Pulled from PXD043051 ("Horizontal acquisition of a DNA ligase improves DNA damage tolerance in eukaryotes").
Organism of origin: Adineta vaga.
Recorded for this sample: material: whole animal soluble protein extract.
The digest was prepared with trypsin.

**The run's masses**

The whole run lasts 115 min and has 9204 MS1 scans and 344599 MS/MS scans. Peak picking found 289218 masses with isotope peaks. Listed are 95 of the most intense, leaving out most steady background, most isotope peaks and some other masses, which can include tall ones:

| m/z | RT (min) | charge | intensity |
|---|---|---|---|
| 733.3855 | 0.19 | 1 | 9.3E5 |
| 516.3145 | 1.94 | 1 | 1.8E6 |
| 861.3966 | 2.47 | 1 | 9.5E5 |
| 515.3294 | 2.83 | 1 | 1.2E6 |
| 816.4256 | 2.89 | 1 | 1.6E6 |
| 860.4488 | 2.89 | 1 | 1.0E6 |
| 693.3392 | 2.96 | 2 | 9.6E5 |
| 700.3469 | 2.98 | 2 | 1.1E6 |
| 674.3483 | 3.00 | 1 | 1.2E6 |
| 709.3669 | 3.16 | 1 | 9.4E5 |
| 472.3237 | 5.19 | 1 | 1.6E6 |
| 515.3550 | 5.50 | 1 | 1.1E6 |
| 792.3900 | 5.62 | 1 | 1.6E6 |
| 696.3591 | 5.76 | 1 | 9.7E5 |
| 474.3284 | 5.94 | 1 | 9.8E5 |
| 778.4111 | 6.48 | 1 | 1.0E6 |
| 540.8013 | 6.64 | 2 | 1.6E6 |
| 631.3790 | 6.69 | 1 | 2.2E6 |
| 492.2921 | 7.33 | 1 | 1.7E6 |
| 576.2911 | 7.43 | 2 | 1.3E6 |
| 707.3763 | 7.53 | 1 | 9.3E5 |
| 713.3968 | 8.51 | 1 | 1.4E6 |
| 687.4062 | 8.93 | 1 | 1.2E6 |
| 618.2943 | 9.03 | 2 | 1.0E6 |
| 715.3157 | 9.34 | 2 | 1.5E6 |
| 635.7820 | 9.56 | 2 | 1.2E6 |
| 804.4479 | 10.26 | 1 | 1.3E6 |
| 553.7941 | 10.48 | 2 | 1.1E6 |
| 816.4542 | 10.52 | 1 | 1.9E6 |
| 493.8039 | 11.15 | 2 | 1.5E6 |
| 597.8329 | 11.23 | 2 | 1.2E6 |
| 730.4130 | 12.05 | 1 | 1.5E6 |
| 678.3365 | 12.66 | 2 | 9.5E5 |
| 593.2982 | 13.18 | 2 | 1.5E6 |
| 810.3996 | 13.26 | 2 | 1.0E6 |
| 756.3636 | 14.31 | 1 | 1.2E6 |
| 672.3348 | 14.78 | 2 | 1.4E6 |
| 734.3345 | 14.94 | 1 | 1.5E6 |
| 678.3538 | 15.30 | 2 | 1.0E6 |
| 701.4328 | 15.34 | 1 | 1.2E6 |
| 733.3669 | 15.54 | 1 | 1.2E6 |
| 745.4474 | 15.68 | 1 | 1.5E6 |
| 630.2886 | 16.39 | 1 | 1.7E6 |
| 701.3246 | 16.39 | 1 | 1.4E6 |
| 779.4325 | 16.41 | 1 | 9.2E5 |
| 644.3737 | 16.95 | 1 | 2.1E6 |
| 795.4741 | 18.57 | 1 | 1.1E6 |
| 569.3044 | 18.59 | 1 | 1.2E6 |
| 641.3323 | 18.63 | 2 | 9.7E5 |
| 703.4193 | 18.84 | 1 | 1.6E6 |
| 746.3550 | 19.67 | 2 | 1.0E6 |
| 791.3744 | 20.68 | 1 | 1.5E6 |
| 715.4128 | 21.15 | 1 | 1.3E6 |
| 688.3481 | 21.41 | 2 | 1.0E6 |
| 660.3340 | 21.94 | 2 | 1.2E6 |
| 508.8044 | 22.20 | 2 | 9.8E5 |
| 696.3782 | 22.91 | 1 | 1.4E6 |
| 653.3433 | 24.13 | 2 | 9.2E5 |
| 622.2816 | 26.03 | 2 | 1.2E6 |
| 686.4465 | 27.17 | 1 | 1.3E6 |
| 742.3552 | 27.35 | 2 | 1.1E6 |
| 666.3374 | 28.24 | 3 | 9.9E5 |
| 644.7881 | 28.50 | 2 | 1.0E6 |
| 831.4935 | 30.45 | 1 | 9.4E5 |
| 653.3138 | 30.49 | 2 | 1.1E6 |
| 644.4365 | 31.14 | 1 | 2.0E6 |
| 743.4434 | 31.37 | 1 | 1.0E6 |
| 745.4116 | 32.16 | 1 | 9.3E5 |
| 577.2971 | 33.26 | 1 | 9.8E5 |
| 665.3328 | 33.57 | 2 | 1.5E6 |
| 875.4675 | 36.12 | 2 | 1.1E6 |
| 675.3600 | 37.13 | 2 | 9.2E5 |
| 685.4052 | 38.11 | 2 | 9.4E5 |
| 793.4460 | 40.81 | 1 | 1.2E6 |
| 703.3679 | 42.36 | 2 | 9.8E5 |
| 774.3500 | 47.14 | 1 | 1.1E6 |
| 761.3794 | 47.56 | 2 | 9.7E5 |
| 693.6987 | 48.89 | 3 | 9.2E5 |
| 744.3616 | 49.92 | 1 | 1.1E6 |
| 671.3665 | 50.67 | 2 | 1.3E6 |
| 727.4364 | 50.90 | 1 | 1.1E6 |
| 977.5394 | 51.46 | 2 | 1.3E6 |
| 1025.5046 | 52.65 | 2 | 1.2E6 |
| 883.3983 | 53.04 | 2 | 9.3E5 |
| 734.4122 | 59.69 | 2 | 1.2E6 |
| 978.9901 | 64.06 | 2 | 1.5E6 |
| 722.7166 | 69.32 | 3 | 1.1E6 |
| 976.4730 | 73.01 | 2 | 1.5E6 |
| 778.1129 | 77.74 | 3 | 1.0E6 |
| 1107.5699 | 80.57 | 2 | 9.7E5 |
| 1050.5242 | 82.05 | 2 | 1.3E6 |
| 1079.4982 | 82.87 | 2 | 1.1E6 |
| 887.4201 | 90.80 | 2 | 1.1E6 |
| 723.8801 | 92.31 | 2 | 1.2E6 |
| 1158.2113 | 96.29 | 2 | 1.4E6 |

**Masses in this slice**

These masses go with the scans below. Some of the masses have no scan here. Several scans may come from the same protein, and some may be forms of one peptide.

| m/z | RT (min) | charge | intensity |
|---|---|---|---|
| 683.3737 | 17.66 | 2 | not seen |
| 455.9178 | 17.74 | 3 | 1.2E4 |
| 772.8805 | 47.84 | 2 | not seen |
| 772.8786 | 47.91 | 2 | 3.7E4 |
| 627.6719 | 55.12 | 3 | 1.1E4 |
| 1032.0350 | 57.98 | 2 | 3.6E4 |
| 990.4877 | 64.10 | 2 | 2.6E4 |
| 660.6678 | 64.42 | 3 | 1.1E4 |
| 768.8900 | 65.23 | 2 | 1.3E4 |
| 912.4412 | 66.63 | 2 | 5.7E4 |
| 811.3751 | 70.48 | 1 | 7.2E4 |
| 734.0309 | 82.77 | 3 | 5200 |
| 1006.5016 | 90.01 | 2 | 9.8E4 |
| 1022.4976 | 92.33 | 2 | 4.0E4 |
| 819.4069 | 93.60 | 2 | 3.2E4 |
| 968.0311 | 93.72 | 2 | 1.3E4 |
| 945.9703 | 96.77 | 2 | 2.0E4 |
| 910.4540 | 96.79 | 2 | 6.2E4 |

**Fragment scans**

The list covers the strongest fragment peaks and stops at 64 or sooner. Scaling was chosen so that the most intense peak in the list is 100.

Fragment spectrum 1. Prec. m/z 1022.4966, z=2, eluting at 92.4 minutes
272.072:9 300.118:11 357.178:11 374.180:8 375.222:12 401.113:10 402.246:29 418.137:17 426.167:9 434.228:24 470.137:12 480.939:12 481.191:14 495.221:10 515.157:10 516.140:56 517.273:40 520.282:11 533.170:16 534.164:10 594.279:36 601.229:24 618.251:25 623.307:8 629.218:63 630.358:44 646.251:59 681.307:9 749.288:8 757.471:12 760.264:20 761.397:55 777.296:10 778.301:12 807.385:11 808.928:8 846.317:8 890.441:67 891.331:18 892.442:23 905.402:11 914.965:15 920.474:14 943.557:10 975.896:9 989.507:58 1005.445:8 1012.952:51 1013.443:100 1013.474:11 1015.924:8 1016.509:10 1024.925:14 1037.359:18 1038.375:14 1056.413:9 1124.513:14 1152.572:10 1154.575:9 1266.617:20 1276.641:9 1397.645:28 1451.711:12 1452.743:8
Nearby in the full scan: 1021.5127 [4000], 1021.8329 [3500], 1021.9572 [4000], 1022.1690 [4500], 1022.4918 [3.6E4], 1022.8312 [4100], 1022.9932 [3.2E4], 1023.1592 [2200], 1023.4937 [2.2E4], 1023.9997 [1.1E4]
Annotated peaks:
434.228,y4
807.385,y7 +EMI
920.474,y8 +I
517.273,y9²⁺ +I
1276.641,y11 +DQ
481.191,b4
594.279,b5 +L
681.307,b6 +S
1124.513,b10
300.118,b3-H2O
1013.474,parent-H2O²⁺
ID: DTTYLSSDQIIEMIEASK 90%
Another precursor seems to contribute: QC[Carbamidomethyl]EDIMNYVEMIDNLR/2 at m/z 1021.96, with y3 402.246, b3 418.137, y5 630.358, b5 646.251, y6 761.397, y7 890.441, b7 891.331, y8 989.507, y9 1152.572, y10 1266.617, y11 1397.645

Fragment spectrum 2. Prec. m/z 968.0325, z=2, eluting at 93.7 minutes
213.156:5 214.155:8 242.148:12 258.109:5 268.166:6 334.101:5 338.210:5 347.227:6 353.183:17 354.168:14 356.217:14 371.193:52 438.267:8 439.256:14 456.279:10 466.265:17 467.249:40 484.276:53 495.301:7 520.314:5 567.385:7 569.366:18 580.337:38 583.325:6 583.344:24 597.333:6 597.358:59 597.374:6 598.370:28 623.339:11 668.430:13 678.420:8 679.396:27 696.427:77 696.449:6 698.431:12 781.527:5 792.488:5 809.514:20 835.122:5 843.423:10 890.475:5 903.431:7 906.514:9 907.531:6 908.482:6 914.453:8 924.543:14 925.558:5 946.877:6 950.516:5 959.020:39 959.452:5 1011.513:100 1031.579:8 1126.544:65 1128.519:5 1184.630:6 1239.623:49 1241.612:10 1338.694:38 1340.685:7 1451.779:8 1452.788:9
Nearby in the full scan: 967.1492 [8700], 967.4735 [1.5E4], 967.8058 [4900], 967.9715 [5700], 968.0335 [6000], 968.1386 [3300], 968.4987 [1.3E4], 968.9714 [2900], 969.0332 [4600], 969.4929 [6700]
Annotated peaks:
347.227,y3 +SLK
623.339,y5 +EF
843.423,y7 +GY
914.453,y8 +A
1011.513,y9 +P
1126.544,y10 +D
1239.623,y11 +I
1338.694,y12 +V
1451.779,y13 +L
242.148,b2 +QL
371.193,b3 +E
484.276,b4 +I
597.358,b5 +L
696.427,b6 +V
809.514,b7 +I
924.543,b8 +D
353.183,b3-H2O
354.168,b3-NH3
466.265,b4-H2O
467.249,b4-NH3
580.337,b5-NH3
678.420,b6-H2O
679.396,b6-NH3
792.488,b7-NH3
214.155,a2
456.279,a4
569.366,a5
668.430,a6
959.020,parent-H2O²⁺
356.217,LEI internal
1452.788,y13 13C
ID: QLEILVIDPAGYEFSLK 99%

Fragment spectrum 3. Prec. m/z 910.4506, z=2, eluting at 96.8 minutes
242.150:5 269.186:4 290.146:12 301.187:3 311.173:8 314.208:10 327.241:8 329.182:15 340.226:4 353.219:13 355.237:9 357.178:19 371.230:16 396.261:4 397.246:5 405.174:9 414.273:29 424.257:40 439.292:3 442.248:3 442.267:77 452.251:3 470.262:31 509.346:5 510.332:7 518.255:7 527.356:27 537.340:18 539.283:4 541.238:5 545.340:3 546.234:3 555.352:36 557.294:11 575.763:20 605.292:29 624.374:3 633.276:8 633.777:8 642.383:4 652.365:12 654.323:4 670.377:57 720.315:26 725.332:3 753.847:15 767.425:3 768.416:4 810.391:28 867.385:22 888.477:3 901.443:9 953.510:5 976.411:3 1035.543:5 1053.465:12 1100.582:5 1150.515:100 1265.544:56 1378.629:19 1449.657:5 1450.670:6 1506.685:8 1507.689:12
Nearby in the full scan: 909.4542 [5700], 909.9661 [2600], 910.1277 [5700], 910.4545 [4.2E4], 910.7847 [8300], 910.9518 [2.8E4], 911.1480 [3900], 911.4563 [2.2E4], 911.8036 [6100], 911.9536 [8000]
Annotated peaks:
290.146,y2 +DR
405.174,y3 +D
518.255,y4 +L
605.292,y5 +S
720.315,y6 +D
867.385,y7 +F
1053.465,y8 +W
1150.515,y9 +P
575.763,y9²⁺
1265.544,y10 +D
633.276,y10²⁺
1378.629,y11 +I
1449.657,y12 +A
725.332,y12²⁺
1506.685,y13 +G
753.847,y13²⁺
810.391,y14²⁺ +L
314.208,b3 +SLL
371.230,b4 +G
442.267,b5 +A
555.352,b6 +I
670.377,b7 +D
767.425,b8 +P
953.510,b9 +W
1100.582,b10 +F
353.219,b4-H2O
424.257,b5-H2O
537.340,b6-H2O
652.365,b7-H2O
414.273,a5
527.356,a6
642.383,a7
901.443,parent-H2O²⁺
242.150,LGA internal
355.237,LLGA internal
357.178,GAID internal
546.234,DPWF internal
633.777,y10²⁺ 13C
1450.670,y12 13C
1507.689,y13 13C
ID: SLLGAIDPWFDSLDDR 99%

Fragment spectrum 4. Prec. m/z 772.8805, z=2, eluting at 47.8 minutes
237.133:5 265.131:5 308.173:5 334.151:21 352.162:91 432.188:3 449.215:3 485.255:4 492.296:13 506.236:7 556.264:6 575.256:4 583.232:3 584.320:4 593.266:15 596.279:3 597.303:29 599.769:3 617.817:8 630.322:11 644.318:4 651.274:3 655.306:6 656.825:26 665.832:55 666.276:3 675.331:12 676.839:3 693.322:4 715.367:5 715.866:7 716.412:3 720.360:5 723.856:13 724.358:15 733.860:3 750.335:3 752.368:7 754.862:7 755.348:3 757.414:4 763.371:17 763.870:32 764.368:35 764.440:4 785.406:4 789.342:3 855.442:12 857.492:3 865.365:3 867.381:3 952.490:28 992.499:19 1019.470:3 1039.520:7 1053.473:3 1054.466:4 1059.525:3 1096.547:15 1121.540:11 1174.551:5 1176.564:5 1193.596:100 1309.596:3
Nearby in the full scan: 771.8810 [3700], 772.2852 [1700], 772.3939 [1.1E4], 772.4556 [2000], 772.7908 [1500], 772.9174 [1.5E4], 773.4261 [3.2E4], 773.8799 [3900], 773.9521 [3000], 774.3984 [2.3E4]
Annotated peaks:
492.296,y4
855.442,y7 +AYE
952.490,y8 +P
1039.520,y9 +S
1096.547,y10 +G
1193.596,y11 +P
597.303,y11²⁺
665.832,y12²⁺ +H
715.367,y13²⁺ +V
352.162,b3 +DVH
449.215,b4 +P
506.236,b5 +G
593.266,b6 +S
1053.473,b10
1176.564,y11-NH3
656.825,y12-H2O²⁺
334.151,b3-H2O
575.256,b6-H2O
763.870,parent-H2O²⁺
764.368,parent-NH3²⁺
237.133,VH internal
715.866,y13²⁺ 13C
ID: DVHPGSPAYEFGLR 99%

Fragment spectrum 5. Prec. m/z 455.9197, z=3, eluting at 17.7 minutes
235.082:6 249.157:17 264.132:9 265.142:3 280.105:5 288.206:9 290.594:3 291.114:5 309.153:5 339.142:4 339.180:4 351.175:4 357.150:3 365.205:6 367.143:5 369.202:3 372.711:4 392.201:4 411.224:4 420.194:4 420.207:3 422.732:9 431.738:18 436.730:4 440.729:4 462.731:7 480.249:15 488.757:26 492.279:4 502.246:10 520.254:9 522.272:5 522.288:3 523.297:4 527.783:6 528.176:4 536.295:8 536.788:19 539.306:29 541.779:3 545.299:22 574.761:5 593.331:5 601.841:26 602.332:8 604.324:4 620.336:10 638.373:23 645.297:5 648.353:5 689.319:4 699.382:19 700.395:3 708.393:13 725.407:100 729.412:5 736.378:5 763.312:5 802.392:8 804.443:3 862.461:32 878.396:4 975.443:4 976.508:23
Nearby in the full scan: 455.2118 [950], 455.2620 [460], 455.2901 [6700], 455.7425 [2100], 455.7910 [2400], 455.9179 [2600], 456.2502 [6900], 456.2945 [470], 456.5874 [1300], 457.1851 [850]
Annotated peaks:
288.206,y2 +LR
539.306,y4 +NH
638.373,y5 +V
725.407,y6 +S
862.461,y7 +H
431.738,y7²⁺
976.508,y8 +N
488.757,y8²⁺
545.299,y9²⁺ +I
601.841,y10²⁺ +I
422.732,y7-H2O²⁺
480.249,y8-NH3²⁺
536.295,y9-H2O²⁺
536.788,y9-NH3²⁺
593.331,y10-NH3²⁺
462.731,b8-NH3²⁺
249.157,a2
339.142,NHS internal
351.175,VNH internal
ID: YIINHSVNHLR 90% / YILNHSVNHLR 10%
I/L variants: identical fragment masses.

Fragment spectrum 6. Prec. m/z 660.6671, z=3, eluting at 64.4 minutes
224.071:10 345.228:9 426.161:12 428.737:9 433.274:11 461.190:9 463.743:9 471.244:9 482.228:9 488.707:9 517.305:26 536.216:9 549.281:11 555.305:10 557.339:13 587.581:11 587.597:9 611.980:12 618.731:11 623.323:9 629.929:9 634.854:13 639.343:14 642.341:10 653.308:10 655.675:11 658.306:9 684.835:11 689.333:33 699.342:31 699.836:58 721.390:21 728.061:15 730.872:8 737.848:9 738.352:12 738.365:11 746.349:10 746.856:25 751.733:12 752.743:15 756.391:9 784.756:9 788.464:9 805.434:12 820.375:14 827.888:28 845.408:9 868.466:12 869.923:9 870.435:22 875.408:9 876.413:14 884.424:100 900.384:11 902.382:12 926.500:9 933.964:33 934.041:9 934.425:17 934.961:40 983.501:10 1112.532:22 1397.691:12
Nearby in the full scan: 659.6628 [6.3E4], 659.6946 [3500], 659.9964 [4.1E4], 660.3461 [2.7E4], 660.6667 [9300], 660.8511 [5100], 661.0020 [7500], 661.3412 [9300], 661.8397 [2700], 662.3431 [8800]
Annotated peaks:
517.305,y4
721.390,y6 +GF
868.466,y7 +F
983.501,y8 +D
689.333,y11²⁺ +HEQ
746.349,y12²⁺ +N
827.888,y13²⁺ +Y
884.424,y14²⁺ +L
933.964,y15²⁺ +V
1112.532,b9
737.848,y12-NH3²⁺
875.408,y14-H2O²⁺
738.352,y12-NH3²⁺ 13C
ID: IVLYNHEQDFGFTLQR 99%

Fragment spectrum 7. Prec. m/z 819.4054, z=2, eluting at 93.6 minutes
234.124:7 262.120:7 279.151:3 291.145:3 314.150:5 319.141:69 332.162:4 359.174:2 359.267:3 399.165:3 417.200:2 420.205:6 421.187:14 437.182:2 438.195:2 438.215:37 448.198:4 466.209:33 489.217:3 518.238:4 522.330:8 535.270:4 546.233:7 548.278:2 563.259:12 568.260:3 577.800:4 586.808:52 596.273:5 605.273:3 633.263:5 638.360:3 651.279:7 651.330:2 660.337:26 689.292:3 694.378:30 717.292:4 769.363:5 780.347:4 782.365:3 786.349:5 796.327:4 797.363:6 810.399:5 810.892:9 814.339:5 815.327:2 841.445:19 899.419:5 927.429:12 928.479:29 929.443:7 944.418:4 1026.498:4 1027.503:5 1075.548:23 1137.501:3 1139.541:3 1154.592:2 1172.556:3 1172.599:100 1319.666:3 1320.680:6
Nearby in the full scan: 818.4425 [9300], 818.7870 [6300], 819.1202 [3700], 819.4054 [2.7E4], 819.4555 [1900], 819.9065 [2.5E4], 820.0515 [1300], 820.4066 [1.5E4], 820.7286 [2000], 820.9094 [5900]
Annotated peaks:
359.267,y3 +IVK
522.330,y4 +Y
694.378,y6 +GD
841.445,y7 +F
928.479,y8 +S
1075.548,y9 +F
1172.599,y10 +P
586.808,y10²⁺
1319.666,y11 +F
660.337,y11²⁺
319.141,b3 +GFN
466.209,b4 +F
563.259,b5 +P
797.363,b7 +FS
1154.592,y10-H2O
577.800,y10-H2O²⁺
651.330,y11-H2O²⁺
448.198,b4-H2O
546.233,b5-NH3
291.145,a3
438.215,a4
535.270,a5
769.363,a7
810.399,parent-H2O²⁺
810.892,parent-NH3²⁺
234.124,FN-CO internal
262.120,FN internal
314.150,PFS-H2O internal
332.162,PFS internal
359.174,NFP internal
651.279,PFSFGD internal
ID: GFNFPFSFGDYIVK 99%

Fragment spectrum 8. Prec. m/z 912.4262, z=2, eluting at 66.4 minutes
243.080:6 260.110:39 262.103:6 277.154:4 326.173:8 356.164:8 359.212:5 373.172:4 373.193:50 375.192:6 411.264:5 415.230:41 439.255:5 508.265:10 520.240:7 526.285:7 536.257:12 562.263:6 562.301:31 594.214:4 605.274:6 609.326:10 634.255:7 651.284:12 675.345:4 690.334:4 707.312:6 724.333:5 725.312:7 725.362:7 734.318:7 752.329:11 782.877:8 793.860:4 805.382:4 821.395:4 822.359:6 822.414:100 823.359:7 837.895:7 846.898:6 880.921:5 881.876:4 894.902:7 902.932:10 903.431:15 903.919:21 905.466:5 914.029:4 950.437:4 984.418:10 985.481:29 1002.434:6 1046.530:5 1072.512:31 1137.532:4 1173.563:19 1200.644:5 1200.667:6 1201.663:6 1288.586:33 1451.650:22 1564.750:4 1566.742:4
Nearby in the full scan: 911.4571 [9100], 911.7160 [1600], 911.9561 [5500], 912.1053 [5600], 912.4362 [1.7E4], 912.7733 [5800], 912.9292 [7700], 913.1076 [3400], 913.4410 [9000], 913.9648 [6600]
Annotated peaks: -
ID: unassigned

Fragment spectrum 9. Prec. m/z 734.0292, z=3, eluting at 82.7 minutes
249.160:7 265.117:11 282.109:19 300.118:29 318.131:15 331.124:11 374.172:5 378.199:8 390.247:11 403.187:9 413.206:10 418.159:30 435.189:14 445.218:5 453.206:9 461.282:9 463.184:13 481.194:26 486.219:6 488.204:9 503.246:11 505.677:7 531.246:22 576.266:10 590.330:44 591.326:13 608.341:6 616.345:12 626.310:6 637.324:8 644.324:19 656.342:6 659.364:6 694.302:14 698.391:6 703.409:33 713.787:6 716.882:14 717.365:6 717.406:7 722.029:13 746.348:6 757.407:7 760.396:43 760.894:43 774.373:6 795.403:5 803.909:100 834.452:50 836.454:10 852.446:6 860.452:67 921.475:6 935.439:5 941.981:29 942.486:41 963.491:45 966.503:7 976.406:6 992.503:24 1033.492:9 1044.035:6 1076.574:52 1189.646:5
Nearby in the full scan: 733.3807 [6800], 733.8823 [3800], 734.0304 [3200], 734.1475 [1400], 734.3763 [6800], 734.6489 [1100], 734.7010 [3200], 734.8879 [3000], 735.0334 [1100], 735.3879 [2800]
Relative to scan 1, the neutral mass is about 156.09 Da heavier. Shared peaks include that scan's b4. Moved by the same mass: that scan's y7 to 963.491 (y8 here), y8 to 1076.574 (y9 here).
Annotated peaks:
390.247,y3 +SKR
461.282,y4 +A
590.330,y5 +E
703.409,y6 +I
834.452,y7 +M
963.491,y8 +E
1076.574,y9 +I
1189.646,y10 +I
659.364,y11²⁺ +Q
716.882,y12²⁺ +D
760.396,y13²⁺ +S
803.909,y14²⁺ +S
860.452,y15²⁺ +L
941.981,y16²⁺ +Y
992.503,y17²⁺ +T
318.131,b3 +DTT
481.194,b4 +Y
795.403,y14-NH3²⁺
300.118,b3-H2O
463.184,b4-H2O
576.266,b5-H2O
265.117,TY internal
331.124,SDQ internal
374.172,IEM internal
378.199,TYL internal
418.159,SSDQ internal
760.894,y13²⁺ 13C
942.486,y16²⁺ 13C
ID: DTTYLSSDQIIEMIEASKR 99%

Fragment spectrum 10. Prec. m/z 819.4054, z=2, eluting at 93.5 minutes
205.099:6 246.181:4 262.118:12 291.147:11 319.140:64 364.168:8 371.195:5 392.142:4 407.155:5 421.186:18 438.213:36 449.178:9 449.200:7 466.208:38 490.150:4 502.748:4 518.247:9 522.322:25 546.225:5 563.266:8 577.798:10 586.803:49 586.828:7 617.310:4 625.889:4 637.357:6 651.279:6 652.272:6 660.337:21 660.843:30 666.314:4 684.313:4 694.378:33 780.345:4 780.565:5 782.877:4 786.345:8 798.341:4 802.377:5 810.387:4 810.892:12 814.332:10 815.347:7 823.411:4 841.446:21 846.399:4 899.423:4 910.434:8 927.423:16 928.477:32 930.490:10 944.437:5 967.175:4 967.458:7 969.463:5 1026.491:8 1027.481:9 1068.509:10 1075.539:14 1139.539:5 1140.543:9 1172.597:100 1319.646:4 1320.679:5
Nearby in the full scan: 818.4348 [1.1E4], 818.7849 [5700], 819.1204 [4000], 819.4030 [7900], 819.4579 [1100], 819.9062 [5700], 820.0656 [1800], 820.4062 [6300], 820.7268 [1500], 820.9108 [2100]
The same precursor as scan 7 and at about the same time. Recurring here: that scan's y4, y6, y7, y8, y9, y10, y10²⁺ and y11²⁺.
Annotated peaks:
246.181,y2 +VK
522.322,y4 +YI
637.357,y5 +D
694.378,y6 +G
841.446,y7 +F
928.477,y8 +S
1075.539,y9 +F
1172.597,y10 +P
586.803,y10²⁺
660.337,y11²⁺ +F
205.099,b2 +GF
319.140,b3 +N
466.208,b4 +F
563.266,b5 +P
944.437,b8 +FSF
577.798,y10-H2O²⁺
449.178,b4-NH3
780.345,b7-NH3
291.147,a3
438.213,a4
810.892,parent-NH3²⁺
262.118,FN internal
407.155,SFGD internal
449.200,GDYI internal
651.279,PFSFGD internal
660.843,y11²⁺ 13C
ID: GFNFPFSFGDYIVK 99%

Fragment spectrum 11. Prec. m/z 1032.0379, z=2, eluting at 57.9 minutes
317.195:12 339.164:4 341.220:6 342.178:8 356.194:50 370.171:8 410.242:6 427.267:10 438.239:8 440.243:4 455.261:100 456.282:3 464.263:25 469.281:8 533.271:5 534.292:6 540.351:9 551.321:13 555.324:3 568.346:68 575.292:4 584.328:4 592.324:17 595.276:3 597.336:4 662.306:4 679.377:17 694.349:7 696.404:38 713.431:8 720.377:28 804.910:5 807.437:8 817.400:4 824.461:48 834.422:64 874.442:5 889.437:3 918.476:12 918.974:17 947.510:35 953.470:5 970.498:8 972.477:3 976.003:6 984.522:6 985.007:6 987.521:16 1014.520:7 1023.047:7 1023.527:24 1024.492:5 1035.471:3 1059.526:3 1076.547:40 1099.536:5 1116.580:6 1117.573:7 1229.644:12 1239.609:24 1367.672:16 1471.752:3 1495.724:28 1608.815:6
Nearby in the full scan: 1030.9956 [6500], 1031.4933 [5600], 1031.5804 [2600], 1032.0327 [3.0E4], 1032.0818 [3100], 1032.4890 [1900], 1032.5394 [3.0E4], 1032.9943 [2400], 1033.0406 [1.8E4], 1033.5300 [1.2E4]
Annotated peaks:
317.195,y3 +AAR
464.263,y4 +F
592.324,y5 +Q
720.377,y6 +Q
834.422,y7 +N
947.510,y8 +I
1076.547,y9 +E
1239.609,y10 +Y
1367.672,y11 +Q
1495.724,y12 +Q
1608.815,y13 +I
804.910,y13²⁺
918.476,y15²⁺ +QV
356.194,b3 +LNQ
455.261,b4 +V
568.346,b5 +I
696.404,b6 +Q
824.461,b7 +Q
987.521,b8 +Y
1116.580,b9 +E
1229.644,b10 +I
1471.752,b12 +NQ
575.292,y5-NH3
817.400,y7-NH3
1059.526,y9-NH3
339.164,b3-NH3
438.239,b4-NH3
551.321,b5-NH3
679.377,b6-NH3
807.437,b7-NH3
970.498,b8-NH3
1099.536,b9-NH3
427.267,a4
540.351,a5
1023.047,parent-H2O²⁺
1023.527,parent-NH3²⁺
341.220,QVI internal
342.178,NQV internal
469.281,QVIQ internal
533.271,IQQY internal
918.974,y15²⁺ 13C
ID: LNQVIQQYEINQQFAAR 99%

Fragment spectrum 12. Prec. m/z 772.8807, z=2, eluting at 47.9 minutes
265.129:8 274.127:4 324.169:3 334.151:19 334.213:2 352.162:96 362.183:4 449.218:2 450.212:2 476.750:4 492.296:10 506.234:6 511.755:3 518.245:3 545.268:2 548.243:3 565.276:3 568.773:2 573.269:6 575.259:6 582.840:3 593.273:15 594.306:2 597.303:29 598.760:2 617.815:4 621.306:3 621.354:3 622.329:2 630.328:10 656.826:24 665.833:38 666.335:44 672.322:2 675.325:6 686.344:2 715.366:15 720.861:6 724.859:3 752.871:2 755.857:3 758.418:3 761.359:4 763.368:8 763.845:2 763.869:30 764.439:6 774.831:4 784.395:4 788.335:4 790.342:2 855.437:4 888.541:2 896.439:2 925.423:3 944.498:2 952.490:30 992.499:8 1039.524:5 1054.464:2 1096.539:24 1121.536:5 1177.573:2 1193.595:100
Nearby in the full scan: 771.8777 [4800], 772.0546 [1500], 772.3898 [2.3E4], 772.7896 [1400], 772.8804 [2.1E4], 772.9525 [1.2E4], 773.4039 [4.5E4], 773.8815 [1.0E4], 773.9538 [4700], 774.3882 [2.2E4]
Same precursor as scan 4 and at about the same time. The peaks in common include that scan's y7, y8, y9, y10, y11, y11²⁺, y12²⁺ and y13²⁺.
Annotated peaks:
492.296,y4
784.395,y6 +YE
855.437,y7 +A
952.490,y8 +P
476.750,y8²⁺
1039.524,y9 +S
1096.539,y10 +G
1193.595,y11 +P
597.303,y11²⁺
665.833,y12²⁺ +H
715.366,y13²⁺ +V
352.162,b3 +DVH
449.218,b4 +P
506.234,b5 +G
593.273,b6 +S
761.359,b8 +PA
511.755,y9-NH3²⁺
656.826,y12-H2O²⁺
334.151,b3-H2O
575.259,b6-H2O
324.169,a3
565.276,a6
763.869,parent-H2O²⁺
573.269,PGSPAY internal
666.335,y12²⁺ 13C
ID: DVHPGSPAYEFGLR 99%

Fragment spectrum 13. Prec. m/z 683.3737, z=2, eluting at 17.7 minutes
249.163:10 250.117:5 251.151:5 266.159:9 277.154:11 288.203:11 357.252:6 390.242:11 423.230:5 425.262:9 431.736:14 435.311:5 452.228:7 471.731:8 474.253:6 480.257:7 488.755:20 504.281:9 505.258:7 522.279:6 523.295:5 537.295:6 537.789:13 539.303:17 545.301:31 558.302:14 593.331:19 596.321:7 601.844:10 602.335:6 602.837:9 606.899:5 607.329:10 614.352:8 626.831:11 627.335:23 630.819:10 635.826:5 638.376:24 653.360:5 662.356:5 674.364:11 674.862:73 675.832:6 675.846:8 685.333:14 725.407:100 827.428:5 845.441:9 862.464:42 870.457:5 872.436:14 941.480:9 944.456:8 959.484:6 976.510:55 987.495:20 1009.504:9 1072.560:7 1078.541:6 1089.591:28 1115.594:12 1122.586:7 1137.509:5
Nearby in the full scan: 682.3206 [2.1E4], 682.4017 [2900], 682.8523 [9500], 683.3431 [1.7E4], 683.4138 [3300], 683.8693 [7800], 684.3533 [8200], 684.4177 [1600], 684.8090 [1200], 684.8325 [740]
Same neutral mass as scan 5, at another charge and at about the same time. Shared peaks include scan 5's y5, y6, y7, y7²⁺, y8, y8²⁺, y9²⁺ and y10²⁺.
Annotated peaks:
288.203,y2 +LR
425.262,y3 +H
539.303,y4 +N
638.376,y5 +V
725.407,y6 +S
862.464,y7 +H
431.736,y7²⁺
976.510,y8 +N
488.755,y8²⁺
1089.591,y9 +I
545.301,y9²⁺
601.844,y10²⁺ +I
277.154,b2 +YI
390.242,b3 +I
504.281,b4 +N
827.428,b7 +HSV
941.480,b8 +N
1078.541,b9 +H
596.321,b10²⁺ +L
522.279,y4-NH3
845.441,y7-NH3
423.230,y7-NH3²⁺
959.484,y8-NH3
1072.560,y9-NH3
593.331,y10-NH3²⁺
249.163,a2
674.364,parent-H2O²⁺
674.862,parent-NH3²⁺
251.151,HL internal
452.228,INHS internal
ID: YIINHSVNHLR 90% / YILNHSVNHLR 10%
I/L variants: identical fragment masses.

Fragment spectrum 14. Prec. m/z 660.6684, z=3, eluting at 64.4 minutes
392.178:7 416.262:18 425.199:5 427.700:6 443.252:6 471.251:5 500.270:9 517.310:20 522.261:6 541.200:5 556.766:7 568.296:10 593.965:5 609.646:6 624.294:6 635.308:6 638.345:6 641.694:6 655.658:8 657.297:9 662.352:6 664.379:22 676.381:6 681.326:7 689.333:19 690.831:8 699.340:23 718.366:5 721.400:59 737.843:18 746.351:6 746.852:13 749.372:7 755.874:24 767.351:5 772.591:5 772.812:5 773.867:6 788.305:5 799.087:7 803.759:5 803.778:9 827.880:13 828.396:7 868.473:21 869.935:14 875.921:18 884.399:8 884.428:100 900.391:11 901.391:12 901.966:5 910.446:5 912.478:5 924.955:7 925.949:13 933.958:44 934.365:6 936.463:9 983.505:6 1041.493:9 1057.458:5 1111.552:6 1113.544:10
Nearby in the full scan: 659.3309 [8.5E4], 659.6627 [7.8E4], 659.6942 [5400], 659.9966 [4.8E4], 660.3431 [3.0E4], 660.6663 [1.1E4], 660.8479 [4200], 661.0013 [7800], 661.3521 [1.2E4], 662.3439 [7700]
Same precursor as scan 6 and at about the same time. Recurring here: that scan's y6, y7, y8, y11²⁺, y12²⁺, y13²⁺, y14²⁺ and y15²⁺.
Annotated peaks:
416.262,y3 +LQR
517.310,y4 +T
664.379,y5 +F
721.400,y6 +G
868.473,y7 +F
983.505,y8 +D
1111.552,y9 +Q
689.333,y11²⁺ +HE
746.351,y12²⁺ +N
827.880,y13²⁺ +Y
884.428,y14²⁺ +L
933.958,y15²⁺ +V
556.766,b9²⁺
737.843,y12-NH3²⁺
875.921,y14-NH3²⁺
924.955,y15-H2O²⁺
773.867,b13-H2O²⁺
ID: IVLYNHEQDFGFTLQR 99%

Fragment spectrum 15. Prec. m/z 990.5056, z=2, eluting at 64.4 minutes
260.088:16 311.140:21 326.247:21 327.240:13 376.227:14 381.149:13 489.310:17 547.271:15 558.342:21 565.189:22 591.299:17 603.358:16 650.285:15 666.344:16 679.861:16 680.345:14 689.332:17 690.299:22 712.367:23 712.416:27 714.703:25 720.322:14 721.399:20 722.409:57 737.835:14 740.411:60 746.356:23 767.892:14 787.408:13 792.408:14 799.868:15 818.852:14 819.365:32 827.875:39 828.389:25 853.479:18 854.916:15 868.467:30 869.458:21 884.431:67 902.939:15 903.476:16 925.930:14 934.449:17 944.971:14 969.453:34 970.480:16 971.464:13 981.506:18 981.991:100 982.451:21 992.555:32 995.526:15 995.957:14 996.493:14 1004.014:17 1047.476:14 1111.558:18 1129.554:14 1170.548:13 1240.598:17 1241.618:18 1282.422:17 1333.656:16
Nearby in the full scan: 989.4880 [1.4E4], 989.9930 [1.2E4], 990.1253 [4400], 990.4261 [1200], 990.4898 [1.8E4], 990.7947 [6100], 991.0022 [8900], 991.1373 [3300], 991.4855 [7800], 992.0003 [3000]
Same neutral mass as scan 14, at another charge and at about the same time. Shared peaks include that scan's y6, y7, y9, y11²⁺, y12²⁺, y13²⁺ and y14²⁺.
Annotated peaks:
721.399,y6
868.467,y7 +F
1111.558,y9 +QD
1240.598,y10 +E
689.332,y11²⁺ +H
746.356,y12²⁺ +N
827.875,y13²⁺ +Y
884.431,y14²⁺ +L
326.247,b3 +IVL
489.310,b4 +Y
603.358,b5 +N
740.411,b6 +H
869.458,b7 +E
547.271,y9-H2O²⁺
737.835,y12-NH3²⁺
819.365,y13-NH3²⁺
722.409,b6-H2O
1241.618,b10-H2O
712.416,a6
981.506,parent-H2O²⁺
981.991,parent-NH3²⁺
376.227,VLY internal
ID: IVLYNHEQDFGFTLQR 99%

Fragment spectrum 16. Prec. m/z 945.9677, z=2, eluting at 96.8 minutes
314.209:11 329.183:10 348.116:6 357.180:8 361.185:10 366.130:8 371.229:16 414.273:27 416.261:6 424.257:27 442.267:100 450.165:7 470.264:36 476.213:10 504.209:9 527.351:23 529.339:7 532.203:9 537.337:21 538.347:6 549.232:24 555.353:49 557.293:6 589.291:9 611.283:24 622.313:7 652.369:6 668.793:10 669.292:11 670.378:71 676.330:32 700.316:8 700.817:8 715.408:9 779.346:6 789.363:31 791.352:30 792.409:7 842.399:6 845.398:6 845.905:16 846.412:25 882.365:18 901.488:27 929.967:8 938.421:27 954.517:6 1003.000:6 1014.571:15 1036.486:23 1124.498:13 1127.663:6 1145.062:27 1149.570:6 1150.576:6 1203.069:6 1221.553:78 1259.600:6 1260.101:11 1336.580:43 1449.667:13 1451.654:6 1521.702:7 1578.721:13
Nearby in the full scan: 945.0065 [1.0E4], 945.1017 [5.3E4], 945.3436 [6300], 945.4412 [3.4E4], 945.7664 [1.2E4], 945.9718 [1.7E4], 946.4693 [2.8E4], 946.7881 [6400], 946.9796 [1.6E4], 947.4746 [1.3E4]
Against scan 3, this peptide measures about 71.03 Da heavier. Recurring here: scan 3's b3, b4, b5, b6 and b7. Moved by the same mass: that scan's y2 to 361.185 (y3 here), y3 to 476.213 (y4 here), y4 to 589.291 (y5 here), y5 to 676.330 (y6 here), y6 to 791.352 (y7 here).
Annotated peaks:
361.185,y3 +DRA
476.213,y4 +D
589.291,y5 +L
676.330,y6 +S
791.352,y7 +D
938.421,y8 +F
1124.498,y9 +W
1221.553,y10 +P
611.283,y10²⁺
1336.580,y11 +D
668.793,y11²⁺
1449.667,y12 +I
789.363,y14²⁺ +GA
845.905,y15²⁺ +L
314.209,b3 +SLL
371.229,b4 +G
442.267,b5 +A
555.353,b6 +I
670.378,b7 +D
424.257,b5-H2O
537.337,b6-H2O
652.369,b7-H2O
414.273,a5
357.180,GAID internal
669.292,y11²⁺ 13C
846.412,y15²⁺ 13C
ID: SLLGAIDPWFDSLDDRA 99%

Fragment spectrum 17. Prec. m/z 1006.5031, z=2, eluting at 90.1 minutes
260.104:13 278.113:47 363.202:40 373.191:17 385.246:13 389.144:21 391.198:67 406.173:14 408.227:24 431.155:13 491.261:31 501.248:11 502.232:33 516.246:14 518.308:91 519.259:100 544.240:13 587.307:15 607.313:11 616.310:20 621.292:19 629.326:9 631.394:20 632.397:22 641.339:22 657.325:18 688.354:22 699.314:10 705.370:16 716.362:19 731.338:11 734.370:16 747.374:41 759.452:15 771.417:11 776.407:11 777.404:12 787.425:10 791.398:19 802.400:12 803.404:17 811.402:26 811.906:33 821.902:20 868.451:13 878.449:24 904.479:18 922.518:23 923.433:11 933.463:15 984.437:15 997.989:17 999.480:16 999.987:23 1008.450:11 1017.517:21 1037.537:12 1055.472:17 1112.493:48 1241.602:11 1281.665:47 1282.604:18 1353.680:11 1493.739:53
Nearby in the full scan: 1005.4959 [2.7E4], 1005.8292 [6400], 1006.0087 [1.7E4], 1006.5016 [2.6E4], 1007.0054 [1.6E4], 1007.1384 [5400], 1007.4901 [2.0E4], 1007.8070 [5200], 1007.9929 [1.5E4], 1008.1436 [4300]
Annotated peaks:
518.308,y4
631.394,y5 +L
759.452,y6 +Q
922.518,y7 +Y
1037.537,y8 +D
1281.665,y10 +PF
641.339,y10²⁺
1493.739,y12 +PD
747.374,y12²⁺
811.402,y13²⁺ +Q
278.113,b3 +GGY
391.198,b4 +L
519.259,b5 +Q
616.310,b6 +P
731.338,b7 +D
802.400,y13-H2O²⁺
260.104,b3-H2O
373.191,b4-H2O
501.248,b5-H2O
502.232,b5-NH3
363.202,a4
491.261,a5
997.989,parent-NH3²⁺
811.906,y13²⁺ 13C
ID: GGYLQPDPFDYQLPFVR 99%
Another precursor seems to contribute: WEDLILYATEAGFTQPR/2 at m/z 1005.50, with b3 431.155, b4 544.240, b5 657.325, y6 705.370, y7 776.407, y12 1353.680

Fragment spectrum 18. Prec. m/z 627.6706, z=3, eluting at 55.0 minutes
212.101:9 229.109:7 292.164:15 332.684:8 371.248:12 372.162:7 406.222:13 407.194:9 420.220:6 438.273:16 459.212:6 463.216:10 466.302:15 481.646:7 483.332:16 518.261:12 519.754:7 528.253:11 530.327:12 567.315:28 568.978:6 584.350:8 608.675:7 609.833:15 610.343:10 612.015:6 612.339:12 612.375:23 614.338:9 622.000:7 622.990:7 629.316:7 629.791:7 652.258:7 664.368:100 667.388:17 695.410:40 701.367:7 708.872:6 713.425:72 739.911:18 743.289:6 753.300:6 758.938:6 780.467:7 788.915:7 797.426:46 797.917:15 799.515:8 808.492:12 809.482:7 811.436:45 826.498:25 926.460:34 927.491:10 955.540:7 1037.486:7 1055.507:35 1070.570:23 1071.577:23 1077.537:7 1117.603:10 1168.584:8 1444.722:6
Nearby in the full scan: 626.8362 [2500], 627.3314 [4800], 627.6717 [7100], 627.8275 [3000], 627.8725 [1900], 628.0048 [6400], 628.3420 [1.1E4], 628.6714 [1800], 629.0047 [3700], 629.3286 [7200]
Annotated peaks:
664.368,y6
332.684,y6²⁺
811.436,y7 +F
406.222,y7²⁺
1055.507,y9 +DE
528.253,y9²⁺
1168.584,y10 +I
826.498,b7
1070.570,b9 +DE
1037.486,y9-H2O
519.754,y9-NH3²⁺
622.000,parent-NH3³⁺
1071.577,b9 13C
ID: NQIPFLIDEFGSM[Oxidation]LIK 30%

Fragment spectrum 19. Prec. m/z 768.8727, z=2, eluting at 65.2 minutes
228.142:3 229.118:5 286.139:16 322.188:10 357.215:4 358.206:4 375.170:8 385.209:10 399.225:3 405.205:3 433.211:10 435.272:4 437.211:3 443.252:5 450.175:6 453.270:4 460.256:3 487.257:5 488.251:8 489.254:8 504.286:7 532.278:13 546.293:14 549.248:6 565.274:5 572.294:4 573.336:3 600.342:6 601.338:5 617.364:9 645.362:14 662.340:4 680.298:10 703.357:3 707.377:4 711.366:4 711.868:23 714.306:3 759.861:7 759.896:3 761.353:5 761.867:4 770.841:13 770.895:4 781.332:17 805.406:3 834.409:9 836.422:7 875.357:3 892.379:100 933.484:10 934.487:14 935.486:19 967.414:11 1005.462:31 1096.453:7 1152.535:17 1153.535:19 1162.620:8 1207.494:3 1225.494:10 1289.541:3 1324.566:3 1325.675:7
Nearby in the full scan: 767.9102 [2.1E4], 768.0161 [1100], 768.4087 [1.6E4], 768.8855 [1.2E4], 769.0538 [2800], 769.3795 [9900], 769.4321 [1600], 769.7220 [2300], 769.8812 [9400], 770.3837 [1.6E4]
Annotated peaks:
322.188,y2 +FR
437.211,y3 +D
565.274,y4 +Q
680.298,y5 +D
892.379,y7 +PD
1005.462,y8 +L
1152.535,y9 +F
286.139,b3 +VGE
385.209,b4 +V
532.278,b5 +F
645.362,b6 +L
875.357,y7-NH3
357.215,a4
504.286,a5
617.364,a6
759.861,parent-H2O²⁺
433.211,GEVF internal
1153.535,y9 13C
ID: VGEVFLPDDQDFR 99%

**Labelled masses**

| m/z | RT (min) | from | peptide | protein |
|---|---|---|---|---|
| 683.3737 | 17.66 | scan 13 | YIINHSVNHLR | START domain-containing protein 10 (A0A816F6K0) |
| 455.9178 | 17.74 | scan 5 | YIINHSVNHLR | START domain-containing protein 10 (A0A816F6K0) |
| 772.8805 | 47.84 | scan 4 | DVHPGSPAYEFGLR | PDZ domain-containing protein (A0A814EEW8) |
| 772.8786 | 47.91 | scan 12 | DVHPGSPAYEFGLR | PDZ domain-containing protein (A0A814EEW8) |
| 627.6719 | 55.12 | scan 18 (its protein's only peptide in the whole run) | NQIPFLIDEFGSM[Oxidation]LIK (only a guess) | Uncharacterized protein (A0A818HWH2), if the peptide is right (rests on one peptide) |
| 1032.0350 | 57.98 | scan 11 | LNQVIQQYEINQQFAAR | VWFA domain-containing protein (A0A813UX81) |
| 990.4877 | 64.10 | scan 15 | IVLYNHEQDFGFTLQR | PDZ domain-containing protein (A0A814EEW8) |
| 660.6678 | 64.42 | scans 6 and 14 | IVLYNHEQDFGFTLQR | PDZ domain-containing protein (A0A814EEW8) |
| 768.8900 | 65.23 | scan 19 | VGEVFLPDDQDFR | START domain-containing protein 10 (A0A816F6K0) |
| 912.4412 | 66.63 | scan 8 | unlabelled | - |
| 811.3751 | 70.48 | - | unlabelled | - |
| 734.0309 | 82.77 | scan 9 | DTTYLSSDQIIEMIEASKR | PDZ domain-containing protein (A0A814EEW8) |
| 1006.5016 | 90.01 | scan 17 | GGYLQPDPFDYQLPFVR | PDZ domain-containing protein (A0A814EEW8) |
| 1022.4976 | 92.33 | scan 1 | DTTYLSSDQIIEMIEASK | PDZ domain-containing protein (A0A814EEW8) |
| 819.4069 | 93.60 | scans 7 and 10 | GFNFPFSFGDYIVK | VWFA domain-containing protein (A0A813UX81) |
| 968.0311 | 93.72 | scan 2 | QLEILVIDPAGYEFSLK | PDZ domain-containing protein (A0A814EEW8) |
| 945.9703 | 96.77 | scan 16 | SLLGAIDPWFDSLDDRA | VWFA domain-containing protein (A0A813UX81) |
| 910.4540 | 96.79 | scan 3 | SLLGAIDPWFDSLDDR | VWFA domain-containing protein (A0A813UX81) |

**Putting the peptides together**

- Scans 1, 2, 4, 6, 9, 12, 14, 15 and 17: 6 peptides of PDZ domain-containing protein (EDS130_LOCUS13098, A0A814EEW8, Adineta ricciae). These scans cover residues 1281-1297, 1306-1321, 1329-1342, 1354-1372 and 1375-1391 of its 1430 residues.
- Scans 3, 7, 10, 11 and 16: 4 peptides of VWFA domain-containing protein (EDS130_LOCUS6547, A0A813UX81, Adineta ricciae). These scans cover residues 112-128 and 313-343 of its 343 residues.
- Scans 5, 13 and 19: 2 peptides of START domain-containing protein 10 (EDS130_LOCUS5290, A0A816F6K0, Adineta ricciae). These scans cover residues 4-16 and 130-140 of its 272 residues.